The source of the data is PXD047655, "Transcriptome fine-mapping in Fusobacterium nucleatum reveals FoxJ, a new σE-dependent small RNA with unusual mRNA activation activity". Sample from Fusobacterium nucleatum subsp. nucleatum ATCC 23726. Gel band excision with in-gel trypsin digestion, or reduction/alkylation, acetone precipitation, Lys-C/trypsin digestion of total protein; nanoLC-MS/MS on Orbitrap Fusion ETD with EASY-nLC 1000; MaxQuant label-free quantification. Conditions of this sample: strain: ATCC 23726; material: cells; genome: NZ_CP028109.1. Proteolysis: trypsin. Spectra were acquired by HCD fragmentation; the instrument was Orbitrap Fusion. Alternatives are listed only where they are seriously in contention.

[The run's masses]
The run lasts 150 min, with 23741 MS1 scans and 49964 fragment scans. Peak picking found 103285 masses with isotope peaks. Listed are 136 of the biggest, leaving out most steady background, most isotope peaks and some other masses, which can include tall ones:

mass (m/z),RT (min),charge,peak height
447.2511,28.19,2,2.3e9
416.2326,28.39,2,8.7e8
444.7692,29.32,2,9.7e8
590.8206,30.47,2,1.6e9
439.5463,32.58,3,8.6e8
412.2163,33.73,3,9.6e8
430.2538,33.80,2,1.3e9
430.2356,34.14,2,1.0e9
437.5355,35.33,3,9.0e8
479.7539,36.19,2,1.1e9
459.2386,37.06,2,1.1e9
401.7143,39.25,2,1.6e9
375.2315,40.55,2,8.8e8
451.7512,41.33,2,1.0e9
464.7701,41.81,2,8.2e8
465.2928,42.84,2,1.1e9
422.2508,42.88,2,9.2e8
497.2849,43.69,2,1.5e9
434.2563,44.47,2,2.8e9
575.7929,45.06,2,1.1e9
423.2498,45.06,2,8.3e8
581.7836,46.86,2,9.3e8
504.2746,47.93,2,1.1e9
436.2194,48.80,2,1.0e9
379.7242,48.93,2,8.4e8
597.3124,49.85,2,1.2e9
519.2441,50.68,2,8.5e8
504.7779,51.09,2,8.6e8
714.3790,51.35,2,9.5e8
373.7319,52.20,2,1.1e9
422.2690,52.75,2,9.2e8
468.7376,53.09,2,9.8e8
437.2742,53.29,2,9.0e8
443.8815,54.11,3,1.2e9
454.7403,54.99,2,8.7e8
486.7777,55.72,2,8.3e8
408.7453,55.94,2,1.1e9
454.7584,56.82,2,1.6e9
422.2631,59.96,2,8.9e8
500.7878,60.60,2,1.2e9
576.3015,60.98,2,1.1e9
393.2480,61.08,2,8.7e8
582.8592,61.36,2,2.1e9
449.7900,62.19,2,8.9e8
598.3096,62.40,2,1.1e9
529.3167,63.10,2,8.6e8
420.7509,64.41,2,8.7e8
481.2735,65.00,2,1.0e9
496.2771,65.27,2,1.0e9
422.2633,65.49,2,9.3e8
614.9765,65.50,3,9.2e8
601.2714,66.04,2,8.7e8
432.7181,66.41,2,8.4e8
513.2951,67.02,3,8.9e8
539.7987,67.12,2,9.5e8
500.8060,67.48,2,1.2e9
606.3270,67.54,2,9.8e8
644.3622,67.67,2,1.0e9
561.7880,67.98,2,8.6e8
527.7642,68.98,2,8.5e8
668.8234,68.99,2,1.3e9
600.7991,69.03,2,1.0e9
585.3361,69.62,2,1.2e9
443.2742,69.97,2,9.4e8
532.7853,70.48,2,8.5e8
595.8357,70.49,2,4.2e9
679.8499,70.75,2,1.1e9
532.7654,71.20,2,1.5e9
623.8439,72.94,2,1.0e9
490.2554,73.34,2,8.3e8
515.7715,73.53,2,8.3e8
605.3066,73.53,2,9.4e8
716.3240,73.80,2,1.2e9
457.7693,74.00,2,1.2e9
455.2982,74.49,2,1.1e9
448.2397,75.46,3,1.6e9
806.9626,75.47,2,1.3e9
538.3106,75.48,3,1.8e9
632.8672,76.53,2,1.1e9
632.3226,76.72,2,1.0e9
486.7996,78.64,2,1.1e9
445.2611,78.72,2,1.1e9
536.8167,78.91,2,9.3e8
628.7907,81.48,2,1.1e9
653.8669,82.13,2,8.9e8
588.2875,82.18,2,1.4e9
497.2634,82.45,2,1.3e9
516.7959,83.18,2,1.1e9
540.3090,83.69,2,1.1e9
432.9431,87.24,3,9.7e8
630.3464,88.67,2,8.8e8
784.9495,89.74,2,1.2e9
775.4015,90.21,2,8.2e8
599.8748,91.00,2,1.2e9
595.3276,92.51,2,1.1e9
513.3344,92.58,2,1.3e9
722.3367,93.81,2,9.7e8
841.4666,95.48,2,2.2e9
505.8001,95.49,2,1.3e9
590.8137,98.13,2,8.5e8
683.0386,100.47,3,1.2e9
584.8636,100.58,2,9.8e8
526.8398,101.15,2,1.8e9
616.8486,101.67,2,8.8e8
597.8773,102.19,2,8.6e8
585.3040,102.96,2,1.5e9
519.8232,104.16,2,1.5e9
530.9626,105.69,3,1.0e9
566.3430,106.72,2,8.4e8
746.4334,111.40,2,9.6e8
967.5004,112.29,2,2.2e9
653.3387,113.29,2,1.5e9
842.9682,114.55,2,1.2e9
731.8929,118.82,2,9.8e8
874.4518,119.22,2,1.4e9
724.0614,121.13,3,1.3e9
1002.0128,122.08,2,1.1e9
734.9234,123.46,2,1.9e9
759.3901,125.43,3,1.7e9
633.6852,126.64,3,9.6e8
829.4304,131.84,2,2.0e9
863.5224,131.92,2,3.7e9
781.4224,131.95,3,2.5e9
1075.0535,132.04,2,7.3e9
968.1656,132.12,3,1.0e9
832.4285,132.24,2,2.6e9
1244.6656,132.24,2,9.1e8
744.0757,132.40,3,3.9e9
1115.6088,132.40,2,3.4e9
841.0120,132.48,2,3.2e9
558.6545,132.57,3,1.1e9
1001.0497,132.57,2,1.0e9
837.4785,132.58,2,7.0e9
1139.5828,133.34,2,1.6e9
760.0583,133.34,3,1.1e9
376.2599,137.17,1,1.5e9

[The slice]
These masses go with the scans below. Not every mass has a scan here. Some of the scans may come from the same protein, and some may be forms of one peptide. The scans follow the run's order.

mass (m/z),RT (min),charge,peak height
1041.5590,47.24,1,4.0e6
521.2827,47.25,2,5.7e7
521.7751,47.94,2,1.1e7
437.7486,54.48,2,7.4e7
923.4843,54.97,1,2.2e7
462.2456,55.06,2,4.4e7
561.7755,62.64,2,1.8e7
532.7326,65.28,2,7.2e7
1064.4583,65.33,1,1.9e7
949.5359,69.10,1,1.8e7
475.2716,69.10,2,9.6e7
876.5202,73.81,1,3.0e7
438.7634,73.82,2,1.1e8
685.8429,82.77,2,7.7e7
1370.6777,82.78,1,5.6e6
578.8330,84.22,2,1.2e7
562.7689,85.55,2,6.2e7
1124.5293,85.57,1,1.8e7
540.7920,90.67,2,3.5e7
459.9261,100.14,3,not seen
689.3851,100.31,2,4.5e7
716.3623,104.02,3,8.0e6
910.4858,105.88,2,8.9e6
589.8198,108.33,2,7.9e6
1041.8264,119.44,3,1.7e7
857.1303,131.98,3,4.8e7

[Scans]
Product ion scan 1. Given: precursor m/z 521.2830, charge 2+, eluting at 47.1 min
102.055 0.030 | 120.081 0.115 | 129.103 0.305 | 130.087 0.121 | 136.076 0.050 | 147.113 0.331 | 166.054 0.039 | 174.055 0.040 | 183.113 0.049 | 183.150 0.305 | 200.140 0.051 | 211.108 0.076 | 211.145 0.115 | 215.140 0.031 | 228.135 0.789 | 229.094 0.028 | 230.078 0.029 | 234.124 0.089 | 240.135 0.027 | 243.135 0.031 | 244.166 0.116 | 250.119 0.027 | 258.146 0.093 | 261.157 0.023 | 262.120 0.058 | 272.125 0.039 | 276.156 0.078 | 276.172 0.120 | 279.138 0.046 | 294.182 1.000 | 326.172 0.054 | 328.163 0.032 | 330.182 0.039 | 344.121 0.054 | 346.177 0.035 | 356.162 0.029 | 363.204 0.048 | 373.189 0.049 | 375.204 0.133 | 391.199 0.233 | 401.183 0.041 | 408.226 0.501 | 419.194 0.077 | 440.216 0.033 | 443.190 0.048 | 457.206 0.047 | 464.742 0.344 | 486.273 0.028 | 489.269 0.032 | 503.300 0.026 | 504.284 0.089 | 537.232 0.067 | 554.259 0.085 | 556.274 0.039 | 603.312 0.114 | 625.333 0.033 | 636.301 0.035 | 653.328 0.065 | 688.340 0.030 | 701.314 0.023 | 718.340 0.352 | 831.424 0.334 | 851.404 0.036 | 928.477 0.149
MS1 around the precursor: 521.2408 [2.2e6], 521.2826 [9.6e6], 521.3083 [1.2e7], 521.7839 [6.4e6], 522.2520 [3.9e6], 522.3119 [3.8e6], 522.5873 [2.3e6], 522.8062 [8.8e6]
Match: IPLDNNVEK (99%)
Source protein: Glycine--tRNA ligase beta subunit (glyS, Q8RH44)
Marked peaks: 102.06 (immonium E), 129.10 (y1-18), 130.09 (y1-17), 147.11 (y1), 183.15 (a2), 211.15 (b2), 258.15 (y2-18), 276.16 (y2), 326.17 (int. PLD), 328.16 (int. NNV), 344.12 (int. DNN), 440.22 (int. PLDN), 443.19 (int. DNNV), 457.21 (int. LDNN), 464.74 (y8^2), 489.27 (y4), 554.26 (int. PLDNN), 603.31 (y5), 653.33 (int. PLDNNV), 701.31 (y6-17), 718.34 (y6), 831.42 (y7), 928.48 (y8)

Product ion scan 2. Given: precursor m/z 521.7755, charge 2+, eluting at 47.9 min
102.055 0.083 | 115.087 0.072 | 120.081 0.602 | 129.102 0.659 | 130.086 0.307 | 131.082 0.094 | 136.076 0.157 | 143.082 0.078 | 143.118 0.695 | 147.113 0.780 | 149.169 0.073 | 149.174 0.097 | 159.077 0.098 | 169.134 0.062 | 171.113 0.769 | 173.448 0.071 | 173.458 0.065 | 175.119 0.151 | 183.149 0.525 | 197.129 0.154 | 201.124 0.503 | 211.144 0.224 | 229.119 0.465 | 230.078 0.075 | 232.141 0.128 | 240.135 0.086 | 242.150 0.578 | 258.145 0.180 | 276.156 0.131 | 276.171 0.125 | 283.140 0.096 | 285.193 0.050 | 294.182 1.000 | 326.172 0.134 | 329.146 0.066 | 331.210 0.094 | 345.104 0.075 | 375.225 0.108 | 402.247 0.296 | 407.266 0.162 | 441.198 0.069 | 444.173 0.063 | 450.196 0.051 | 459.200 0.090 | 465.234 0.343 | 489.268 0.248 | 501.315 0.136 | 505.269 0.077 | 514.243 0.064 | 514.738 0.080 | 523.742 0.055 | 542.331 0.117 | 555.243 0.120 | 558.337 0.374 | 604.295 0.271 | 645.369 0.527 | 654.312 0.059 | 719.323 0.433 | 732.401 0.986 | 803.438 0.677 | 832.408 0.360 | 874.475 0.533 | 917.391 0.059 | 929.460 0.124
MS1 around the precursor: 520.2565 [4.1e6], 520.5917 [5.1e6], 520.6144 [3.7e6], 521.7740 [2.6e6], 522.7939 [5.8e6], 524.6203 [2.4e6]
Against scan 1, the neutral mass is about 0.98 Da heavier. Shared peaks include scan 1's b2, y1, y2 and y4. Moved by the same mass, divided by the ion's charge: scan 1's y5 to 604.30, y6 to 719.32, y7 to 832.41, y8 to 929.46, y8^2 to 465.23.
Match: IPLDN[+0.9840]NVEK (95%)
Source protein: Glycine--tRNA ligase beta subunit (glyS, Q8RH44)
Marked peaks: 102.06 (immonium E), 129.10 (y1-18), 130.09 (y1-17), 147.11 (y1), 183.15 (a2), 211.14 (b2), 258.15 (y2-18), 276.16 (y2), 326.17 (int. PLD), 329.15 (int. N[+0.9840]NV), 345.10 (int. DN[+0.9840]N), 375.23 (y3), 441.20 (int. PLDN[+0.9840]), 444.17 (int. DN[+0.9840]NV), 465.23 (y8^2), 489.27 (y4), 555.24 (int. PLDN[+0.9840]N), 604.30 (y5), 654.31 (int. PLDN[+0.9840]NV), 719.32 (y6), 832.41 (y7), 929.46 (y8)

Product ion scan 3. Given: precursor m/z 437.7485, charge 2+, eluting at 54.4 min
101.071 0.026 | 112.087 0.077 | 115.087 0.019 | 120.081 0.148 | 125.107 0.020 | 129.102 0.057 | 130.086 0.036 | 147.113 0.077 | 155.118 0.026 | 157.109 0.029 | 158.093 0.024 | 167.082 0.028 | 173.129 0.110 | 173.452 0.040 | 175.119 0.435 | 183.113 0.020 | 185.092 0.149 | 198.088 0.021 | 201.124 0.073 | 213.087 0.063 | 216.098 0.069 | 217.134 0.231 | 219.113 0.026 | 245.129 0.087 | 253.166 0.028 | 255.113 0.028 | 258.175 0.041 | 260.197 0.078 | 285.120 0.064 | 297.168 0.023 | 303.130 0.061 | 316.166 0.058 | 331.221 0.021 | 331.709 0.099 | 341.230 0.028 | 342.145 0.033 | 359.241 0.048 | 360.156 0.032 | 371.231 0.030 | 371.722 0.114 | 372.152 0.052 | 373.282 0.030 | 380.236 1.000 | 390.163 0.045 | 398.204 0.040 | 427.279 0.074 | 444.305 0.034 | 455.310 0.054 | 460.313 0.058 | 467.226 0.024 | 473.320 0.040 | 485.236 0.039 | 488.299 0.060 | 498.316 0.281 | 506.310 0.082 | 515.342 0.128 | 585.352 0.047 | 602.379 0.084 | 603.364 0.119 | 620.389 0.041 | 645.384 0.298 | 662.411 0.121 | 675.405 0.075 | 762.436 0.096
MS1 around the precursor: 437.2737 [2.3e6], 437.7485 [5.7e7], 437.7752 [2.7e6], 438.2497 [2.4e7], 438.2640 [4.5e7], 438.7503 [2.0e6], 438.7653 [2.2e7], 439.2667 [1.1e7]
Match: DPFALRR (99%)
Source protein: Glycine--tRNA ligase beta subunit (glyS, Q8RH44)
Marked peaks: 112.09 (immonium R-17), 120.08 (immonium F), 157.11 (y1-18), 158.09 (y1-17), 175.12 (y1), 185.09 (a2), 213.09 (b2), 217.13 (int. PF-28), 219.11 (int. FA), 245.13 (int. PF), 258.18 (y4^2), 316.17 (int. PFA), 331.22 (y2), 331.71 (y5^2), 341.23 (int. ALR), 342.15 (b3-18), 360.16 (b3), 371.72 (y6-17^2), 380.24 (y6^2), 427.28 (y3-17), 444.31 (y3), 488.30 (int. FALR), 498.32 (y4-17), 515.34 (y4), 585.35 (int. PFALR), 645.38 (y5-17), 662.41 (y5)
Likely interfering peptide: LSSQSLLK [z=2] - 147.11 (y1), 201.12 (b2), 260.20 (y2), 373.28 (y3), 460.31 (y4), 675.41 (y6), 762.44 (y7)

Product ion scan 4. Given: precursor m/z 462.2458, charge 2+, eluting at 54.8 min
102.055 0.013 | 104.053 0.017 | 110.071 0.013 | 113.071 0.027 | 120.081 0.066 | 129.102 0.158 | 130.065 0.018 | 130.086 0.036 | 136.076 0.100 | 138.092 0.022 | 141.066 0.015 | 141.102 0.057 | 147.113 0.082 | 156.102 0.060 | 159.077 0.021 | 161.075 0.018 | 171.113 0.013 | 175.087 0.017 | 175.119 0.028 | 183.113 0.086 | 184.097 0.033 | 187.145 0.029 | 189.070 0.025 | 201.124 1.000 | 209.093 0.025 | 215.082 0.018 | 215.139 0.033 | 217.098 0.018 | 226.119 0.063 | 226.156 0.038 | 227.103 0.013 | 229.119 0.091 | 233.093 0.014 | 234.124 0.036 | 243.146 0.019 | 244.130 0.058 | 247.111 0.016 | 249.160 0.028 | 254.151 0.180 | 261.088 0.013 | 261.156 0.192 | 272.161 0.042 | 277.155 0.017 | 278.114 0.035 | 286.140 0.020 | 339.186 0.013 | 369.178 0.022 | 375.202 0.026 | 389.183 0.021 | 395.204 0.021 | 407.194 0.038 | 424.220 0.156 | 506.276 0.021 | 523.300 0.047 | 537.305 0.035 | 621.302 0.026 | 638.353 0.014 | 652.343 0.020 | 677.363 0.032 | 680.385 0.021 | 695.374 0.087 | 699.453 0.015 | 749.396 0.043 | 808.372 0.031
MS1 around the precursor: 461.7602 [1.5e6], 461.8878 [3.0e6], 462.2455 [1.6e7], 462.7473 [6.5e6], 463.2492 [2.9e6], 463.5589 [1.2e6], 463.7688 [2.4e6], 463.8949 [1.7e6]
Match: DLGTIYNK (99%)
Source protein: Glycine--tRNA ligase beta subunit (glyS, Q8RH44)
Marked peaks: 129.10 (y1-18), 130.09 (y1-17), 136.08 (immonium Y), 141.07 (int. GT-18), 147.11 (y1), 159.08 (int. GT), 171.11 (int. LG), 187.15 (int. TI-28), 201.12 (a2), 215.14 (int. TI), 229.12 (b2), 243.15 (y2-18), 244.13 (y2-17), 249.16 (int. IY-28), 254.15 (int. LGT-18), 261.16 (y2), 272.16 (int. LGT), 277.16 (int. IY), 278.11 (int. YN), 286.14 (b3), 339.19 (y6-18^2), 369.18 (b4-18), 407.19 (y3-17), 424.22 (y3), 537.31 (y4), 638.35 (y5), 677.36 (y6-18), 695.37 (y6)

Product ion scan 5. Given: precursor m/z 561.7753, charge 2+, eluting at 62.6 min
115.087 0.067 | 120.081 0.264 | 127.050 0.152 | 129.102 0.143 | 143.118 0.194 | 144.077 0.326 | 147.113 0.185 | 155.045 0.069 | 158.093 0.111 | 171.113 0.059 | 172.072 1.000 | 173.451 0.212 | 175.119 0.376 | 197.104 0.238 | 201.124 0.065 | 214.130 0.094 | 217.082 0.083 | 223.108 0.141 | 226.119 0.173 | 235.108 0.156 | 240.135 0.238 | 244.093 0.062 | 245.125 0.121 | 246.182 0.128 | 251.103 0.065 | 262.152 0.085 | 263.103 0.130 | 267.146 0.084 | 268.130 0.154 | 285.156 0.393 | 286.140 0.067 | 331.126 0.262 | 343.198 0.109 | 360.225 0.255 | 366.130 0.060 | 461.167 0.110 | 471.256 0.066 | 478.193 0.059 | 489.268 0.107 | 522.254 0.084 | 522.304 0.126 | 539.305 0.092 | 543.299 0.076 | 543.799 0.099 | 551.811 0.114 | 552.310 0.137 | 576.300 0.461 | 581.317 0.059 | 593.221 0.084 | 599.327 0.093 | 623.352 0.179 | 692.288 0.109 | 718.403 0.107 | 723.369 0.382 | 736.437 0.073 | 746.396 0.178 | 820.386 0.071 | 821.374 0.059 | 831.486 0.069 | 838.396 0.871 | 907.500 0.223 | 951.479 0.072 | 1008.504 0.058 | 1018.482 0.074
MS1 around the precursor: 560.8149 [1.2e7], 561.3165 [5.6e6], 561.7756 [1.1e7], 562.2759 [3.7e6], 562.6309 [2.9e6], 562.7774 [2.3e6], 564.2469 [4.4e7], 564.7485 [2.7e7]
Match: NGIDFSENVK (99%)
Source protein: Glycine--tRNA ligase beta subunit (glyS, Q8RH44)
Marked peaks: 120.08 (immonium F), 129.10 (y1-18), 143.12 (int. GI-28), 144.08 (a2), 147.11 (y1), 155.05 (b2-17), 171.11 (int. GI), 172.07 (b2), 217.08 (int. SE), 235.11 (int. FS), 244.09 (int. EN), 246.18 (y2), 263.10 (int. DF), 267.15 (b3-18), 268.13 (b3-17), 285.16 (b3), 286.14 (int. GID), 331.13 (int. SEN), 343.20 (y3-17), 360.23 (y3), 471.26 (y4-18), 478.19 (int. FSEN), 489.27 (y4), 576.30 (y5), 723.37 (y6), 820.39 (y7-18), 821.37 (y7-17), 838.40 (y7), 951.48 (y8), 1008.50 (y9)
Likely interfering peptide: GRGNLTFLSR [z=2] - 175.12 (y1), 214.13 (b2), 262.15 (y2), 522.30 (y4), 599.33 (b6), 623.35 (y5), 736.44 (y6), 746.40 (b7), 907.50 (y8)

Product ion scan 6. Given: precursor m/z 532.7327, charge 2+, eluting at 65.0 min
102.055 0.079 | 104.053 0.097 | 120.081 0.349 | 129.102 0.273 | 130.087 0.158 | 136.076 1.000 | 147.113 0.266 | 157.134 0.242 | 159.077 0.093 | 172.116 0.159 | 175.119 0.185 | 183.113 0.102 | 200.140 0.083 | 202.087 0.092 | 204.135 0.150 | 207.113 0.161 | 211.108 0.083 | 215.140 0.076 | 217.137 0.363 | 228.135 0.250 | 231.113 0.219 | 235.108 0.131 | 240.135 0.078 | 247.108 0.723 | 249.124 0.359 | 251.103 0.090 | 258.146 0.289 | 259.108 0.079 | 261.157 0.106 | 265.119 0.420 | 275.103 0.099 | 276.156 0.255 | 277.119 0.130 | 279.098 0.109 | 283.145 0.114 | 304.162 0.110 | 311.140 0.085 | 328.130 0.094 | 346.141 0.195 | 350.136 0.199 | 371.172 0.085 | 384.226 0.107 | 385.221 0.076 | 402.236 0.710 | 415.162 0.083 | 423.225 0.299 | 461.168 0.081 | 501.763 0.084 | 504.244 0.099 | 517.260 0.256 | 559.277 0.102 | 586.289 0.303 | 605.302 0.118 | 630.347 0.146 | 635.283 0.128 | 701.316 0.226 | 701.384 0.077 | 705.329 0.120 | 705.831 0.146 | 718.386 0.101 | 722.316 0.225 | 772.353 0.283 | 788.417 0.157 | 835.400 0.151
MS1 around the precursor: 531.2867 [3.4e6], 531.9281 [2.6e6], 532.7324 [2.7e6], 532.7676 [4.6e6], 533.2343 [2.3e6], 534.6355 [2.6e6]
Match: EYADYFEK (99%)
Source protein: Glycine--tRNA ligase beta subunit (glyS, Q8RH44)
Marked peaks: 102.06 (a1), 120.08 (immonium F), 129.10 (y1-18), 130.09 (y1-17), 136.08 (immonium Y), 147.11 (y1), 258.15 (y2-18), 265.12 (a2), 275.10 (b2-18), 276.16 (y2), 346.14 (b3-18), 350.14 (int. YAD), 423.23 (y3), 461.17 (b4-18), 586.29 (y4), 701.32 (y5), 772.35 (y6)
Likely interfering peptide: LNLSMAEER [z=2] - 175.12 (y1), 228.14 (b2), 304.16 (y2), 504.24 (y4), 635.28 (y5), 722.32 (y6), 835.40 (y7)

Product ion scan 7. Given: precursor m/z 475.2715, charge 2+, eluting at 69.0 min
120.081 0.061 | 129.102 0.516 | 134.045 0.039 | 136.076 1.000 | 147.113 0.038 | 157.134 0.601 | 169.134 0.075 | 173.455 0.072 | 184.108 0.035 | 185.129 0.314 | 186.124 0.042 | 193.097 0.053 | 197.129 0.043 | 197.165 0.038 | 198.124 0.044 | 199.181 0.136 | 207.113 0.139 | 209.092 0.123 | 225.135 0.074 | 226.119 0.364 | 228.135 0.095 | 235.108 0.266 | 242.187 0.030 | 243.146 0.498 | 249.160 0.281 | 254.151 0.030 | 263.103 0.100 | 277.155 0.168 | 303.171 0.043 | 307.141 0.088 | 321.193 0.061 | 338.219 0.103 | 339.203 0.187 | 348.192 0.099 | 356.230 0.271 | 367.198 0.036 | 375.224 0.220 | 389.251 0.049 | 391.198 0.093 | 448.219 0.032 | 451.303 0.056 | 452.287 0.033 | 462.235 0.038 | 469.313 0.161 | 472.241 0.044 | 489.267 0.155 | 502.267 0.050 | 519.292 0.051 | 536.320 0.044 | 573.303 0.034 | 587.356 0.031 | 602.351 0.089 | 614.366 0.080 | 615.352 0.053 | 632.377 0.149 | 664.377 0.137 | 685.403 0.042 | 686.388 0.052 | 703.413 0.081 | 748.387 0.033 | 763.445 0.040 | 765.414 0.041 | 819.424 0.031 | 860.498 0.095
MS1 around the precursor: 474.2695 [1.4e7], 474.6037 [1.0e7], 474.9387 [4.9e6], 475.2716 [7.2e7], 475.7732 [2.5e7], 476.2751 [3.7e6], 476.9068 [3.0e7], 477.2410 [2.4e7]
Match: IAYLNKLD (99%)
Source protein: Glycine--tRNA ligase beta subunit (glyS, Q8RH44)
Marked peaks: 134.05 (y1), 136.08 (immonium Y), 157.13 (a2), 185.13 (b2), 348.19 (b3), 356.23 (int. LNK), 375.22 (y3), 391.20 (int. YLN), 462.24 (int. AYLN), 469.31 (int. LNKL), 472.24 (y4-17), 489.27 (y4), 519.29 (int. YLNK), 602.35 (y5), 685.40 (b6-18), 686.39 (b6-17), 703.41 (b6), 748.39 (y6-17), 765.41 (y6), 819.42 (y7-17)
Likely interfering peptide: IIGGGYPVGAFGGKK [z=3] - 147.11 (y1), 389.25 (y4), 536.32 (y5), 664.38 (y7), 763.45 (y8), 860.50 (y9)

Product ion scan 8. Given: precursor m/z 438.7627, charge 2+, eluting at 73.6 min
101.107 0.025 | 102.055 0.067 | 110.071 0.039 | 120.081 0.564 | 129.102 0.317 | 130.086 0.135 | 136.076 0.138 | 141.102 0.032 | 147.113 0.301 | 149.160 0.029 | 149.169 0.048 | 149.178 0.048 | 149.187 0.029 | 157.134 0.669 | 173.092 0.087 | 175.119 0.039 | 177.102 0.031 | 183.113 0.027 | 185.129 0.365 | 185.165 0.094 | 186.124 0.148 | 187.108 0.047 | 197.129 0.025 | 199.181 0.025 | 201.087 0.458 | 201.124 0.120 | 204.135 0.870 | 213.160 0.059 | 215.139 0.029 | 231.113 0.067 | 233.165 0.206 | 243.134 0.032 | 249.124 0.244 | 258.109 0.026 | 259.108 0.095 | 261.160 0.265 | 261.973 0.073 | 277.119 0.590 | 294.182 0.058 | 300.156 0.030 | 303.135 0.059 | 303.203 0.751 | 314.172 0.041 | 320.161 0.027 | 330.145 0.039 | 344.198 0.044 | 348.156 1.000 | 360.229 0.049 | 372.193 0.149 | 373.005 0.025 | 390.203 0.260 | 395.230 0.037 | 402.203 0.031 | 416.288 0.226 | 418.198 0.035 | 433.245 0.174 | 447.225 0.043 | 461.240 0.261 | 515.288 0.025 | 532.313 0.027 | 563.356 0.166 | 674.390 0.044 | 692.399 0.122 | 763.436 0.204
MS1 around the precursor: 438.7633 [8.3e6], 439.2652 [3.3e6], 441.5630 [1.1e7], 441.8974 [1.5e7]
Match: IAEFLVGK (99%)
Source protein: Glycine--tRNA ligase beta subunit (glyS, Q8RH44)
Marked peaks: 101.11 (immonium K), 102.06 (immonium E), 120.08 (immonium F), 129.10 (y1-18), 130.09 (y1-17), 147.11 (y1), 157.13 (a2), 173.09 (int. AE-28), 185.13 (b2), 185.17 (int. LV-28), 186.12 (y2-18), 187.11 (y2-17), 201.09 (int. AE), 204.14 (y2), 213.16 (int. LV), 233.17 (int. FL-28), 249.12 (int. EF-28), 259.11 (int. EF-18), 261.16 (int. FL), 277.12 (int. EF), 303.20 (y3), 314.17 (b3), 330.15 (int. AEF-18), 348.16 (int. AEF), 360.23 (int. FLV), 372.19 (int. EFL-18), 390.20 (int. EFL), 416.29 (y4), 433.25 (a4), 461.24 (b4), 563.36 (y5), 674.39 (y6-18), 692.40 (y6), 763.44 (y7)

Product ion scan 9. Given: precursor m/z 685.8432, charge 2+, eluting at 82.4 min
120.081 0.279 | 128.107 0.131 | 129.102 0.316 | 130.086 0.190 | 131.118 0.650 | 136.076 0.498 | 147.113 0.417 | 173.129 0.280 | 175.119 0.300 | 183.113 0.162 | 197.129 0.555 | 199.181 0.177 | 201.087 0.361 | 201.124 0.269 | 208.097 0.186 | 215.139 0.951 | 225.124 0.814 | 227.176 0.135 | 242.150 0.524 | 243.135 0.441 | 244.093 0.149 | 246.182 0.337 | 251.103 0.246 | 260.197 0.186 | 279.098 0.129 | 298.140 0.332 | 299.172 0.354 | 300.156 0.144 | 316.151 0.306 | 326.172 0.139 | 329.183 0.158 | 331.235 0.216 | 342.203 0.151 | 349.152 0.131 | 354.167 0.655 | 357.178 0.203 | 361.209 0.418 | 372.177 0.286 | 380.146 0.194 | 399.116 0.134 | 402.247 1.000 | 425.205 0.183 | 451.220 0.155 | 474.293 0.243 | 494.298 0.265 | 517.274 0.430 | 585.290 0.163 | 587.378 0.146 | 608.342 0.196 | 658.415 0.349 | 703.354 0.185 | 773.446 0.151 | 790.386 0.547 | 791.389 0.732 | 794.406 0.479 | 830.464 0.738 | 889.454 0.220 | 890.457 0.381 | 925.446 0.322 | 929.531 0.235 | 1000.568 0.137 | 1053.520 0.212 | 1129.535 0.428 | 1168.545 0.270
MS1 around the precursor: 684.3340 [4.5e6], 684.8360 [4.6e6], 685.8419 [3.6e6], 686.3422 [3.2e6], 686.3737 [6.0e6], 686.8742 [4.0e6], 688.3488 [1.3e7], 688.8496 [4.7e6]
Match: LQGFMGENYALK (99%)
Source protein: Glycine--tRNA ligase beta subunit (glyS, Q8RH44)
Marked peaks: 120.08 (immonium F), 129.10 (y1-18), 130.09 (y1-17), 136.08 (immonium Y), 147.11 (y1), 225.12 (b2-17), 242.15 (b2), 260.20 (y2), 299.17 (b3), 331.24 (y3), 349.15 (int. NYA), 494.30 (y4), 608.34 (y5), 794.41 (y7), 925.45 (y8), 1129.54 (y10)

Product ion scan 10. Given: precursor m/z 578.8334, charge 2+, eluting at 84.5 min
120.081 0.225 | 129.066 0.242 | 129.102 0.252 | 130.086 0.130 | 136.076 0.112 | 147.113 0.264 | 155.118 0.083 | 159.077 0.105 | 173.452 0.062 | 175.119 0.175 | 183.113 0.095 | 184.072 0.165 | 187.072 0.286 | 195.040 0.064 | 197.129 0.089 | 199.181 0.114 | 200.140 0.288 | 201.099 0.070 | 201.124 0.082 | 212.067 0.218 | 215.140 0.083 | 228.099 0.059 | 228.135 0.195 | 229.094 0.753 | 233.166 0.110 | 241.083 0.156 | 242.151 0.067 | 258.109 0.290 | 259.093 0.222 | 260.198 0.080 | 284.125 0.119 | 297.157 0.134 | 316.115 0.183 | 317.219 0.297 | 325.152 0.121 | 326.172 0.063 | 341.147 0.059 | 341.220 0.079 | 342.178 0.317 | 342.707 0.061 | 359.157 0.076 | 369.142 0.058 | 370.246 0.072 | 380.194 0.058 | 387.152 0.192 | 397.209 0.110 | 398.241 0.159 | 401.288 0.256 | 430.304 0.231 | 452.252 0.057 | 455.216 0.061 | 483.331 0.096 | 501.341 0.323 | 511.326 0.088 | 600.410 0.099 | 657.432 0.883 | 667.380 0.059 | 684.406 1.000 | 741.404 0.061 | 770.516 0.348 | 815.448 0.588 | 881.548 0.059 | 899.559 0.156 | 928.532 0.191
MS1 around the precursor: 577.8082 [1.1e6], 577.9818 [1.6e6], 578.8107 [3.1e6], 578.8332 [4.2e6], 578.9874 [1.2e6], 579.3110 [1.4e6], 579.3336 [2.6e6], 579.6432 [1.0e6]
Match: AGEEIGVALGIK (99%)
Source protein: Glycine--tRNA ligase beta subunit (glyS, Q8RH44)
Marked peaks: 129.07 (b2), 129.10 (y1-18), 130.09 (y1-17), 147.11 (y1), 228.14 (int. GVA), 242.15 (int. ALG), 258.11 (b3), 260.20 (y2), 316.12 (int. GEE), 317.22 (y3), 341.22 (int. IGVA), 359.16 (a4), 369.14 (b4-18), 387.15 (b4), 430.30 (y4), 501.34 (y5), 600.41 (y6), 657.43 (y7), 770.52 (y8), 881.55 (y9-18), 899.56 (y9)
Likely interfering peptide: NNIMPADLIR [z=2] - 175.12 (y1), 229.09 (b2), 342.18 (b3), 401.29 (y3), 684.41 (y6), 815.45 (y7), 928.53 (y8)

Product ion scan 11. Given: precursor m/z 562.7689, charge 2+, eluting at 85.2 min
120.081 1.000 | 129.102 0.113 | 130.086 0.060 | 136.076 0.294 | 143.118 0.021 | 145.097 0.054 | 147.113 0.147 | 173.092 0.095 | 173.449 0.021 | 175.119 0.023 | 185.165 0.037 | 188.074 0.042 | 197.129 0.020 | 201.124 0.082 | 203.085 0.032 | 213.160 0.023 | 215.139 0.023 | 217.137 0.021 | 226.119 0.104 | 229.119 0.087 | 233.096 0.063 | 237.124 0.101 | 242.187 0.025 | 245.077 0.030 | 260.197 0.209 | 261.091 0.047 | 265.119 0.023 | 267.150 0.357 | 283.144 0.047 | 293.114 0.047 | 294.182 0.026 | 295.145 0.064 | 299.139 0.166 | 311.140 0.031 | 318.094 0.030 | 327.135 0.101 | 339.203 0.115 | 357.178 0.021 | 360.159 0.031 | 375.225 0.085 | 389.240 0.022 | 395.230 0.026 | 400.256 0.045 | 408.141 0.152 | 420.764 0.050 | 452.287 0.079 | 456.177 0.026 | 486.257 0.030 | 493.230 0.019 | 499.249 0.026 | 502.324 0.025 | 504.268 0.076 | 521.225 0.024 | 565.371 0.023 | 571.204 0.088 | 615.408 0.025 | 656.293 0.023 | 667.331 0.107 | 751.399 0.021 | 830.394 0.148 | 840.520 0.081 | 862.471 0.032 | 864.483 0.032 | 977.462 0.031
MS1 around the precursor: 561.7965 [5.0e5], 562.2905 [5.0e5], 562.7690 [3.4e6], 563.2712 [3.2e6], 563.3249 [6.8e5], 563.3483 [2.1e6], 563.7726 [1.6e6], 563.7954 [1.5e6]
Match: FFYYEDLK (99%)
Source protein: Glycine--tRNA ligase beta subunit (glyS, Q8RH44)
Marked peaks: 120.08 (immonium F), 129.10 (y1-18), 130.09 (y1-17), 136.08 (immonium Y), 147.11 (y1), 201.12 (int. DL-28), 229.12 (int. DL), 242.19 (y2-18), 245.08 (int. ED), 260.20 (y2), 265.12 (int. YE-28), 267.15 (a2), 283.14 (int. FY-28), 293.11 (int. YE), 295.15 (b2), 299.14 (int. YY-28), 311.14 (int. FY), 327.14 (int. YY), 375.23 (y3), 408.14 (int. YED), 456.18 (int. YYE), 486.26 (y4-18), 504.27 (y4), 521.23 (int. YEDL), 571.20 (int. YYED), 667.33 (y5), 830.39 (y6), 977.46 (y7)
Likely interfering peptide: TAIPQIIIEK [z=2] - 173.09 (b2), 389.24 (y3), 502.32 (y4), 615.41 (y5), 840.52 (y7)

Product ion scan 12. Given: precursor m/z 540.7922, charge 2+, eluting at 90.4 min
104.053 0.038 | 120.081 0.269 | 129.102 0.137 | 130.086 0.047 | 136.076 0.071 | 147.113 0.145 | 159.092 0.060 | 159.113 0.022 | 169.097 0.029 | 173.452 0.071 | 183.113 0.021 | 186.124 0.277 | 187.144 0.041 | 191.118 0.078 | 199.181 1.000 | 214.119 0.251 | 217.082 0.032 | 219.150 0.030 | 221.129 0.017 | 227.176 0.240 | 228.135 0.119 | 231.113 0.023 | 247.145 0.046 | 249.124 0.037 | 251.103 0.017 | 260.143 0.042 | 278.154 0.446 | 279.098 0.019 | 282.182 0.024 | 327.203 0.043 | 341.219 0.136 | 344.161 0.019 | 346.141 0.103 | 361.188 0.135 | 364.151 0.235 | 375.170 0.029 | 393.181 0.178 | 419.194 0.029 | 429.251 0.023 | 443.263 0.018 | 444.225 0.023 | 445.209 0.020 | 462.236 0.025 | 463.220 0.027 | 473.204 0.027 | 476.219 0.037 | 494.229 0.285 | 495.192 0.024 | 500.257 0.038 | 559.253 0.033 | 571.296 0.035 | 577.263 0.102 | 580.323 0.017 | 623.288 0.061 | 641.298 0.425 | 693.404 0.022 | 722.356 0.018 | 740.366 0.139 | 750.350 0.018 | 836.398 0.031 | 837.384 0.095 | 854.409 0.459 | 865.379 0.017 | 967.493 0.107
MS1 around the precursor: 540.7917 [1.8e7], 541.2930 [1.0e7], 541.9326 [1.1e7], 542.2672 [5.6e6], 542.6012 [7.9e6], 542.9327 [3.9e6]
Match: IINVFTDMK (99%)
Source protein: Glycine--tRNA ligase beta subunit (glyS, Q8RH44)
Marked peaks: 104.05 (immonium M), 120.08 (immonium F), 129.10 (y1-18), 130.09 (y1-17), 147.11 (y1), 186.12 (int. NV-28), 199.18 (a2), 214.12 (int. NV), 217.08 (int. TD), 219.15 (int. VF-28), 221.13 (int. FT-28), 227.18 (b2), 228.14 (int. IN), 231.11 (int. FT-18), 247.15 (int. VF), 249.12 (int. FT), 260.14 (y2-18), 278.15 (y2), 327.20 (int. INV), 341.22 (b3), 346.14 (int. FTD-18), 361.19 (int. NVF), 364.15 (int. FTD), 375.17 (y3-18), 393.18 (y3), 419.19 (y7-17^2), 462.24 (int. NVFT), 463.22 (int. VFTD), 476.22 (y4-18), 494.23 (y4), 495.19 (int. FTDM), 623.29 (y5-18), 641.30 (y5), 722.36 (y6-18), 740.37 (y6), 836.40 (y7-18), 837.38 (y7-17), 854.41 (y7), 967.49 (y8)

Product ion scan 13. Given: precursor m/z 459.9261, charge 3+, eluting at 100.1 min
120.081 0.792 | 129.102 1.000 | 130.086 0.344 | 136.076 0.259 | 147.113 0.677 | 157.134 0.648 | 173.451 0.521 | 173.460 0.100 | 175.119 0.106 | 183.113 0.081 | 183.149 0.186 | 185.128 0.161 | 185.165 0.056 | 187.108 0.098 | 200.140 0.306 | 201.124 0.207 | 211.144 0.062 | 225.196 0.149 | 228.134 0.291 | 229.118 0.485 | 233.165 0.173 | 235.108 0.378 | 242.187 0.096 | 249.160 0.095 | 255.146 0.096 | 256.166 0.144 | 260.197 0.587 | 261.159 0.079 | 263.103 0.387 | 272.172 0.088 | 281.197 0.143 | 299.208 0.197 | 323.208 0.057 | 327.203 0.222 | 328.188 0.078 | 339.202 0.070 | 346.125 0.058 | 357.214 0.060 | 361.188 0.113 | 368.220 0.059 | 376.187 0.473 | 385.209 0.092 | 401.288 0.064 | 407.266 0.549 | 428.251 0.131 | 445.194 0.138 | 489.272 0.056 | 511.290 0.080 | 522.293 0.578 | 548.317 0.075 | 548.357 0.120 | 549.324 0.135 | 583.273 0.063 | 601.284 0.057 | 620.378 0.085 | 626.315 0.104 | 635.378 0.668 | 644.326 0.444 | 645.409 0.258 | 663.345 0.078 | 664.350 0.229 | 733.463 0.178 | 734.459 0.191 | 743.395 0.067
Match: AKVETDVLDFLK (99%)
Source protein: Glycine--tRNA ligase beta subunit (glyS, Q8RH44)
Marked peaks: 120.08 (immonium F), 129.10 (y1-18), 130.09 (y1-17), 147.11 (y1), 183.11 (b2-17), 200.14 (b2), 201.12 (int. VE-28), 229.12 (int. VE), 233.17 (int. FL-28), 235.11 (int. DF-28), 242.19 (y2-18), 260.20 (y2), 261.16 (int. FL), 263.10 (int. DF), 281.20 (b3-18), 299.21 (b3), 328.19 (int. DVL), 339.20 (int. KVE-18), 346.13 (int. ETD), 357.21 (int. KVE), 376.19 (int. LDF), 407.27 (y3), 428.25 (b4), 445.19 (int. VETD), 489.27 (int. LDFL), 511.29 (b5-18), 522.29 (y4), 626.32 (b6-18), 635.38 (y5), 644.33 (b6), 743.40 (b7)

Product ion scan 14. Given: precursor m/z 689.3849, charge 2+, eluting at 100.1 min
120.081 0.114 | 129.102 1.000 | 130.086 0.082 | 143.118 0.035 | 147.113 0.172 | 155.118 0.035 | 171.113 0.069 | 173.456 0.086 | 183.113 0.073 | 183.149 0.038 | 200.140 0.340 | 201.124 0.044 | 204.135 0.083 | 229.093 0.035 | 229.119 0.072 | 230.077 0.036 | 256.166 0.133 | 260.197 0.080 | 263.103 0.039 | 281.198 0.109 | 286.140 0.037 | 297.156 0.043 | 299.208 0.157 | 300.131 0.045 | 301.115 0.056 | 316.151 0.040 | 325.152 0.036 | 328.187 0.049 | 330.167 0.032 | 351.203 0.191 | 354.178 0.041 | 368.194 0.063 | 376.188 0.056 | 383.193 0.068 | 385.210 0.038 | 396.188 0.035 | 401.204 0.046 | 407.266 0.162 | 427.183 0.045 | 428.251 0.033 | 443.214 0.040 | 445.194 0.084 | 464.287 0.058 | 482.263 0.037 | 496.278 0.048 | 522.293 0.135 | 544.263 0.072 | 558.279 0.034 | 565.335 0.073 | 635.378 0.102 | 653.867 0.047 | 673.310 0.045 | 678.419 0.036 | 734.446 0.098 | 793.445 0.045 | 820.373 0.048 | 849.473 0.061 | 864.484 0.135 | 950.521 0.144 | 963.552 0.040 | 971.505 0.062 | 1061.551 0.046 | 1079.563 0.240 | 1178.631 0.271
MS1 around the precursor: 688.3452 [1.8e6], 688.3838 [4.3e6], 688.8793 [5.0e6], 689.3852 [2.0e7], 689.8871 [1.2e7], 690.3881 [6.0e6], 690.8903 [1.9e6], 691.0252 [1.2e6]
The same neutral mass as scan 13, in a different charge state and at about the same time. Recurring here: that scan's b2, b3, b4, y1, y2, y3, y4 and y5.
Match: AKVETDVLDFLK (99%)
Source protein: Glycine--tRNA ligase beta subunit (glyS, Q8RH44)
Marked peaks: 120.08 (immonium F), 129.10 (y1-18), 130.09 (y1-17), 147.11 (y1), 183.11 (b2-17), 200.14 (b2), 201.12 (int. VE-28), 229.12 (int. VE), 260.20 (y2), 263.10 (int. DF), 281.20 (b3-18), 299.21 (b3), 316.15 (int. TDV), 328.19 (int. DVL), 330.17 (int. VET), 376.19 (int. LDF), 407.27 (y3), 428.25 (b4), 443.21 (int. DVLD), 445.19 (int. VETD), 522.29 (y4), 635.38 (y5), 653.87 (y11^2), 734.45 (y6), 849.47 (y7), 950.52 (y8), 971.51 (b9), 1061.55 (y9-18), 1079.56 (y9), 1178.63 (y10)

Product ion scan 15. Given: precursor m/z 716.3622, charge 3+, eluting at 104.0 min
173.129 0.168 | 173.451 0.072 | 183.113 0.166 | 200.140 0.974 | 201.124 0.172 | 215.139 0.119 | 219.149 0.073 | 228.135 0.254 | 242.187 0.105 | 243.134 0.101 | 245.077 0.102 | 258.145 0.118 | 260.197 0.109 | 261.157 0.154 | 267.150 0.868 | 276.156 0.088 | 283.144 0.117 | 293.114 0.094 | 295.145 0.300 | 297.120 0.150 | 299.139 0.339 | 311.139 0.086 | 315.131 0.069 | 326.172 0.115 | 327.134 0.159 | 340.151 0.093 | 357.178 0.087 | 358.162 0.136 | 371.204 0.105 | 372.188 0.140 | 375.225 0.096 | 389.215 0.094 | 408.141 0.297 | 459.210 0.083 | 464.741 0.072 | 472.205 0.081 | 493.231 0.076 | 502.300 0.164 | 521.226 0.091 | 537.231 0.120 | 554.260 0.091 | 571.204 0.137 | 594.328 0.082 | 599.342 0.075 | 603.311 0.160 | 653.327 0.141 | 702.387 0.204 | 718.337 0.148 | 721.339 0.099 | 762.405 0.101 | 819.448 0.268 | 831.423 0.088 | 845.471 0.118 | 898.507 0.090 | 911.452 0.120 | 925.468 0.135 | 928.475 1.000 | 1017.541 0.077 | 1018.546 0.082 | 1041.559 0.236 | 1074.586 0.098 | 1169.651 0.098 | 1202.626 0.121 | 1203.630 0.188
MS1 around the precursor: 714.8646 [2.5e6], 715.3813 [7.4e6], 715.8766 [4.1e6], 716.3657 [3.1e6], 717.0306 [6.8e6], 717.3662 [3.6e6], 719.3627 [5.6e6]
Against scan 1, this peptide measures about 1105.51 Da heavier. Recurring here: that scan's y2, y5, y6, y7, y8 and y8^2.
Match: FFYYEDLKIPLDNNVEK (99%)
Source protein: Glycine--tRNA ligase beta subunit (glyS, Q8RH44)
Marked peaks: 258.15 (y2-18), 267.15 (a2), 276.16 (y2), 295.15 (b2), 326.17 (int. PLD), 340.15 (int. EDL-18), 358.16 (int. EDL), 375.23 (y3), 408.14 (int. YED), 464.74 (y8^2), 521.23 (int. YEDL), 554.26 (int. PLDNN), 571.20 (int. YYED), 603.31 (y5), 653.33 (int. PLDNNV), 718.34 (y6), 831.42 (y7), 911.45 (y8-17), 928.48 (y8), 1041.56 (y9), 1169.65 (y10)
Likely interfering peptide: NIEDIETLLQNK [z=2] - 228.14 (b2), 261.16 (y2), 357.18 (b3), 389.22 (y3), 472.21 (b4), 502.30 (y4), 845.47 (y7), 1202.63 (y10)

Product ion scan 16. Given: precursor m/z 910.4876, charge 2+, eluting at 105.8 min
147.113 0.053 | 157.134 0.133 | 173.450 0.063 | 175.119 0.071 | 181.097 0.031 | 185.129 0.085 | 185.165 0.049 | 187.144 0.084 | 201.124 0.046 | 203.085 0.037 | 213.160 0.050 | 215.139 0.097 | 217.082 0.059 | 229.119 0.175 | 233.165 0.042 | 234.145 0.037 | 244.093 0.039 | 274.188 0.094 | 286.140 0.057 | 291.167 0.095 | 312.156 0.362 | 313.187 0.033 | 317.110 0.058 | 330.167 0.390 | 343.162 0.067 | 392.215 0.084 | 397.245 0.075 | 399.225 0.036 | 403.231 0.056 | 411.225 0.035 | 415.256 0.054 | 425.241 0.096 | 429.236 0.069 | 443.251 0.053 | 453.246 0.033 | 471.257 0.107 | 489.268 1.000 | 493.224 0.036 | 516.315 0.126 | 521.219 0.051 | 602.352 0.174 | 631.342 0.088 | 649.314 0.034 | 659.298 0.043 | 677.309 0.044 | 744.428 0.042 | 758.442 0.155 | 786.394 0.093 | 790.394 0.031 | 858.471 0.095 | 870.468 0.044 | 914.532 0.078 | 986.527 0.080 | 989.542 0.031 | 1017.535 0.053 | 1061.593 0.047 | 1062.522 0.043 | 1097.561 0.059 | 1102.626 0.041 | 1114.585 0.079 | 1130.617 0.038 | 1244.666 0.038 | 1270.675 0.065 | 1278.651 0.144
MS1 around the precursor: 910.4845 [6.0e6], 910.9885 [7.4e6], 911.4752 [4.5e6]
Match: IDTLVGC[+57.0215]FGVGVIPTGSK (99%)
Source protein: Glycine--tRNA ligase beta subunit (glyS, Q8RH44)
Marked peaks: 147.11 (y1), 185.17 (int. LV-28), 187.14 (int. TL-28), 201.12 (a2), 213.16 (int. LV), 215.14 (int. TL), 217.08 (int. DT), 229.12 (b2), 234.15 (y2), 291.17 (y3), 312.16 (b3-18), 313.19 (int. GVGV), 330.17 (b3), 343.16 (int. PTGS), 392.22 (y4), 415.26 (a4), 425.24 (b4-18), 429.24 (int. DTLV), 443.25 (b4), 471.26 (y5-18), 489.27 (y5), 602.35 (y6), 758.44 (y8), 914.53 (y10), 1061.59 (y11), 1062.52 (b10), 1278.65 (y13)
Likely interfering peptide: AIVDISRDFLNTNGVQQNIDIEVR [z=3] - 175.12 (y1), 185.13 (b2), 274.19 (y2), 399.23 (b4), 403.23 (y3), 516.32 (y4), 631.34 (y5), 744.43 (y6), 858.47 (y7), 870.47 (b8), 986.53 (y8), 1017.54 (b9), 1114.59 (y9), 1130.62 (b10), 1244.67 (b11), 1270.68 (y11)

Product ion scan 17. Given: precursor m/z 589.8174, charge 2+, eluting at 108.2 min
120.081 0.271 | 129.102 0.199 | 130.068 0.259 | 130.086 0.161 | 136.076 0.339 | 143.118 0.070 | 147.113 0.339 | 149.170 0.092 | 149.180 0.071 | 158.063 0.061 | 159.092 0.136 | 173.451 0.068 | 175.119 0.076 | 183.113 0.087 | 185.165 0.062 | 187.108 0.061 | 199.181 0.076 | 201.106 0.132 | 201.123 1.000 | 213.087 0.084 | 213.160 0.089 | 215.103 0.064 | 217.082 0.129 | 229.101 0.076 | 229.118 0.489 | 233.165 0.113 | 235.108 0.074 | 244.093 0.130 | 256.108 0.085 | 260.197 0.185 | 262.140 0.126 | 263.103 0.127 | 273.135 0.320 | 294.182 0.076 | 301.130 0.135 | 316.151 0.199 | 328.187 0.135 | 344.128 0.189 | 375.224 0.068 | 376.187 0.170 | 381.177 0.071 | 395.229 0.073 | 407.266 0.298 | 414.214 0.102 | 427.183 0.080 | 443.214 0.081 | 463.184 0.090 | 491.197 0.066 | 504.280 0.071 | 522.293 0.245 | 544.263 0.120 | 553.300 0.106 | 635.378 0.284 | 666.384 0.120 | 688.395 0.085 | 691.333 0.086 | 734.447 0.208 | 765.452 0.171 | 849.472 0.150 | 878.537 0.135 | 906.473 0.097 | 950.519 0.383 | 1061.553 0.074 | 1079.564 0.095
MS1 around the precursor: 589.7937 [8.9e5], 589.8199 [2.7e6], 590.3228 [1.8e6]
Against scan 14, this peptide measures about 199.13 Da lighter. Recurring here: scan 14's y2, y3, y4, y5, y6, y7, y8 and y9. Moved by the same mass: scan 14's b4 to 229.12 (b2 here).
Match: VETDVLDFLK (99%)
Source protein: Glycine--tRNA ligase beta subunit (glyS, Q8RH44)
Marked peaks: 120.08 (immonium F), 129.10 (y1-18), 130.09 (y1-17), 147.11 (y1), 185.17 (int. VL-28), 187.11 (int. DV-28), 201.12 (a2), 213.16 (int. VL), 215.10 (int. DV), 217.08 (int. TD), 229.12 (b2), 235.11 (int. DF-28), 260.20 (y2), 263.10 (int. DF), 316.15 (int. TDV), 328.19 (int. DVL), 376.19 (int. LDF), 407.27 (y3), 427.18 (b4-18), 443.21 (int. DVLD), 504.28 (y4-18), 522.29 (y4), 544.26 (b5), 635.38 (y5), 734.45 (y6), 849.47 (y7), 950.52 (y8), 1061.55 (y9-18), 1079.56 (y9)

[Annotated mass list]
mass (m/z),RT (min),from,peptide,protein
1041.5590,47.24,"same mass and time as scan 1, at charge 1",IPLDNNVEK,glyS
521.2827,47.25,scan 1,IPLDNNVEK,glyS
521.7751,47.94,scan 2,IPLDN[+0.9840]NVEK,glyS
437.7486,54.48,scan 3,DPFALRR,glyS
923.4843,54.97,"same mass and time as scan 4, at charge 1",DLGTIYNK,glyS
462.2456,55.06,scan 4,DLGTIYNK,glyS
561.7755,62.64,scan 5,NGIDFSENVK,glyS
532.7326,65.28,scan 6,EYADYFEK,glyS
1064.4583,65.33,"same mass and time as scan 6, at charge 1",EYADYFEK,glyS
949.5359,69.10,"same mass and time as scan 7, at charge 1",IAYLNKLD,glyS
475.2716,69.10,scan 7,IAYLNKLD,glyS
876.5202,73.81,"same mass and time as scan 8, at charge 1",IAEFLVGK,glyS
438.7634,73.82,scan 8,IAEFLVGK,glyS
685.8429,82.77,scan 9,LQGFMGENYALK,glyS
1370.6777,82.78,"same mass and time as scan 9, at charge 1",LQGFMGENYALK,glyS
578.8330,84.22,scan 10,AGEEIGVALGIK,glyS
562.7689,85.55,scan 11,FFYYEDLK,glyS
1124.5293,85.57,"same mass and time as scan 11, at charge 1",FFYYEDLK,glyS
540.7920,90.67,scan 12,IINVFTDMK,glyS
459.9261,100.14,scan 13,AKVETDVLDFLK,glyS
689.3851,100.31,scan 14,AKVETDVLDFLK,glyS
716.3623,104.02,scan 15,FFYYEDLKIPLDNNVEK,glyS
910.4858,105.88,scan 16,IDTLVGC[+57.0215]FGVGVIPTGSK,glyS
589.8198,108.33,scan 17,VETDVLDFLK,glyS
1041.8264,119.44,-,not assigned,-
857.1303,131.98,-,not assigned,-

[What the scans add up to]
- Scans 1, 2, 3, 4, 5, 6, 7, 8, 9, 10, 11, 12, 13, 14, 15, 16 and 17: 15 peptides of Glycine--tRNA ligase beta subunit (glyS, Q8RH44). These scans cover residues 299-308, 324-340, 349-356, 363-370, 404-427, 454-478, 518-529, 532-540, 630-637 and 679-686 of its 686 residues.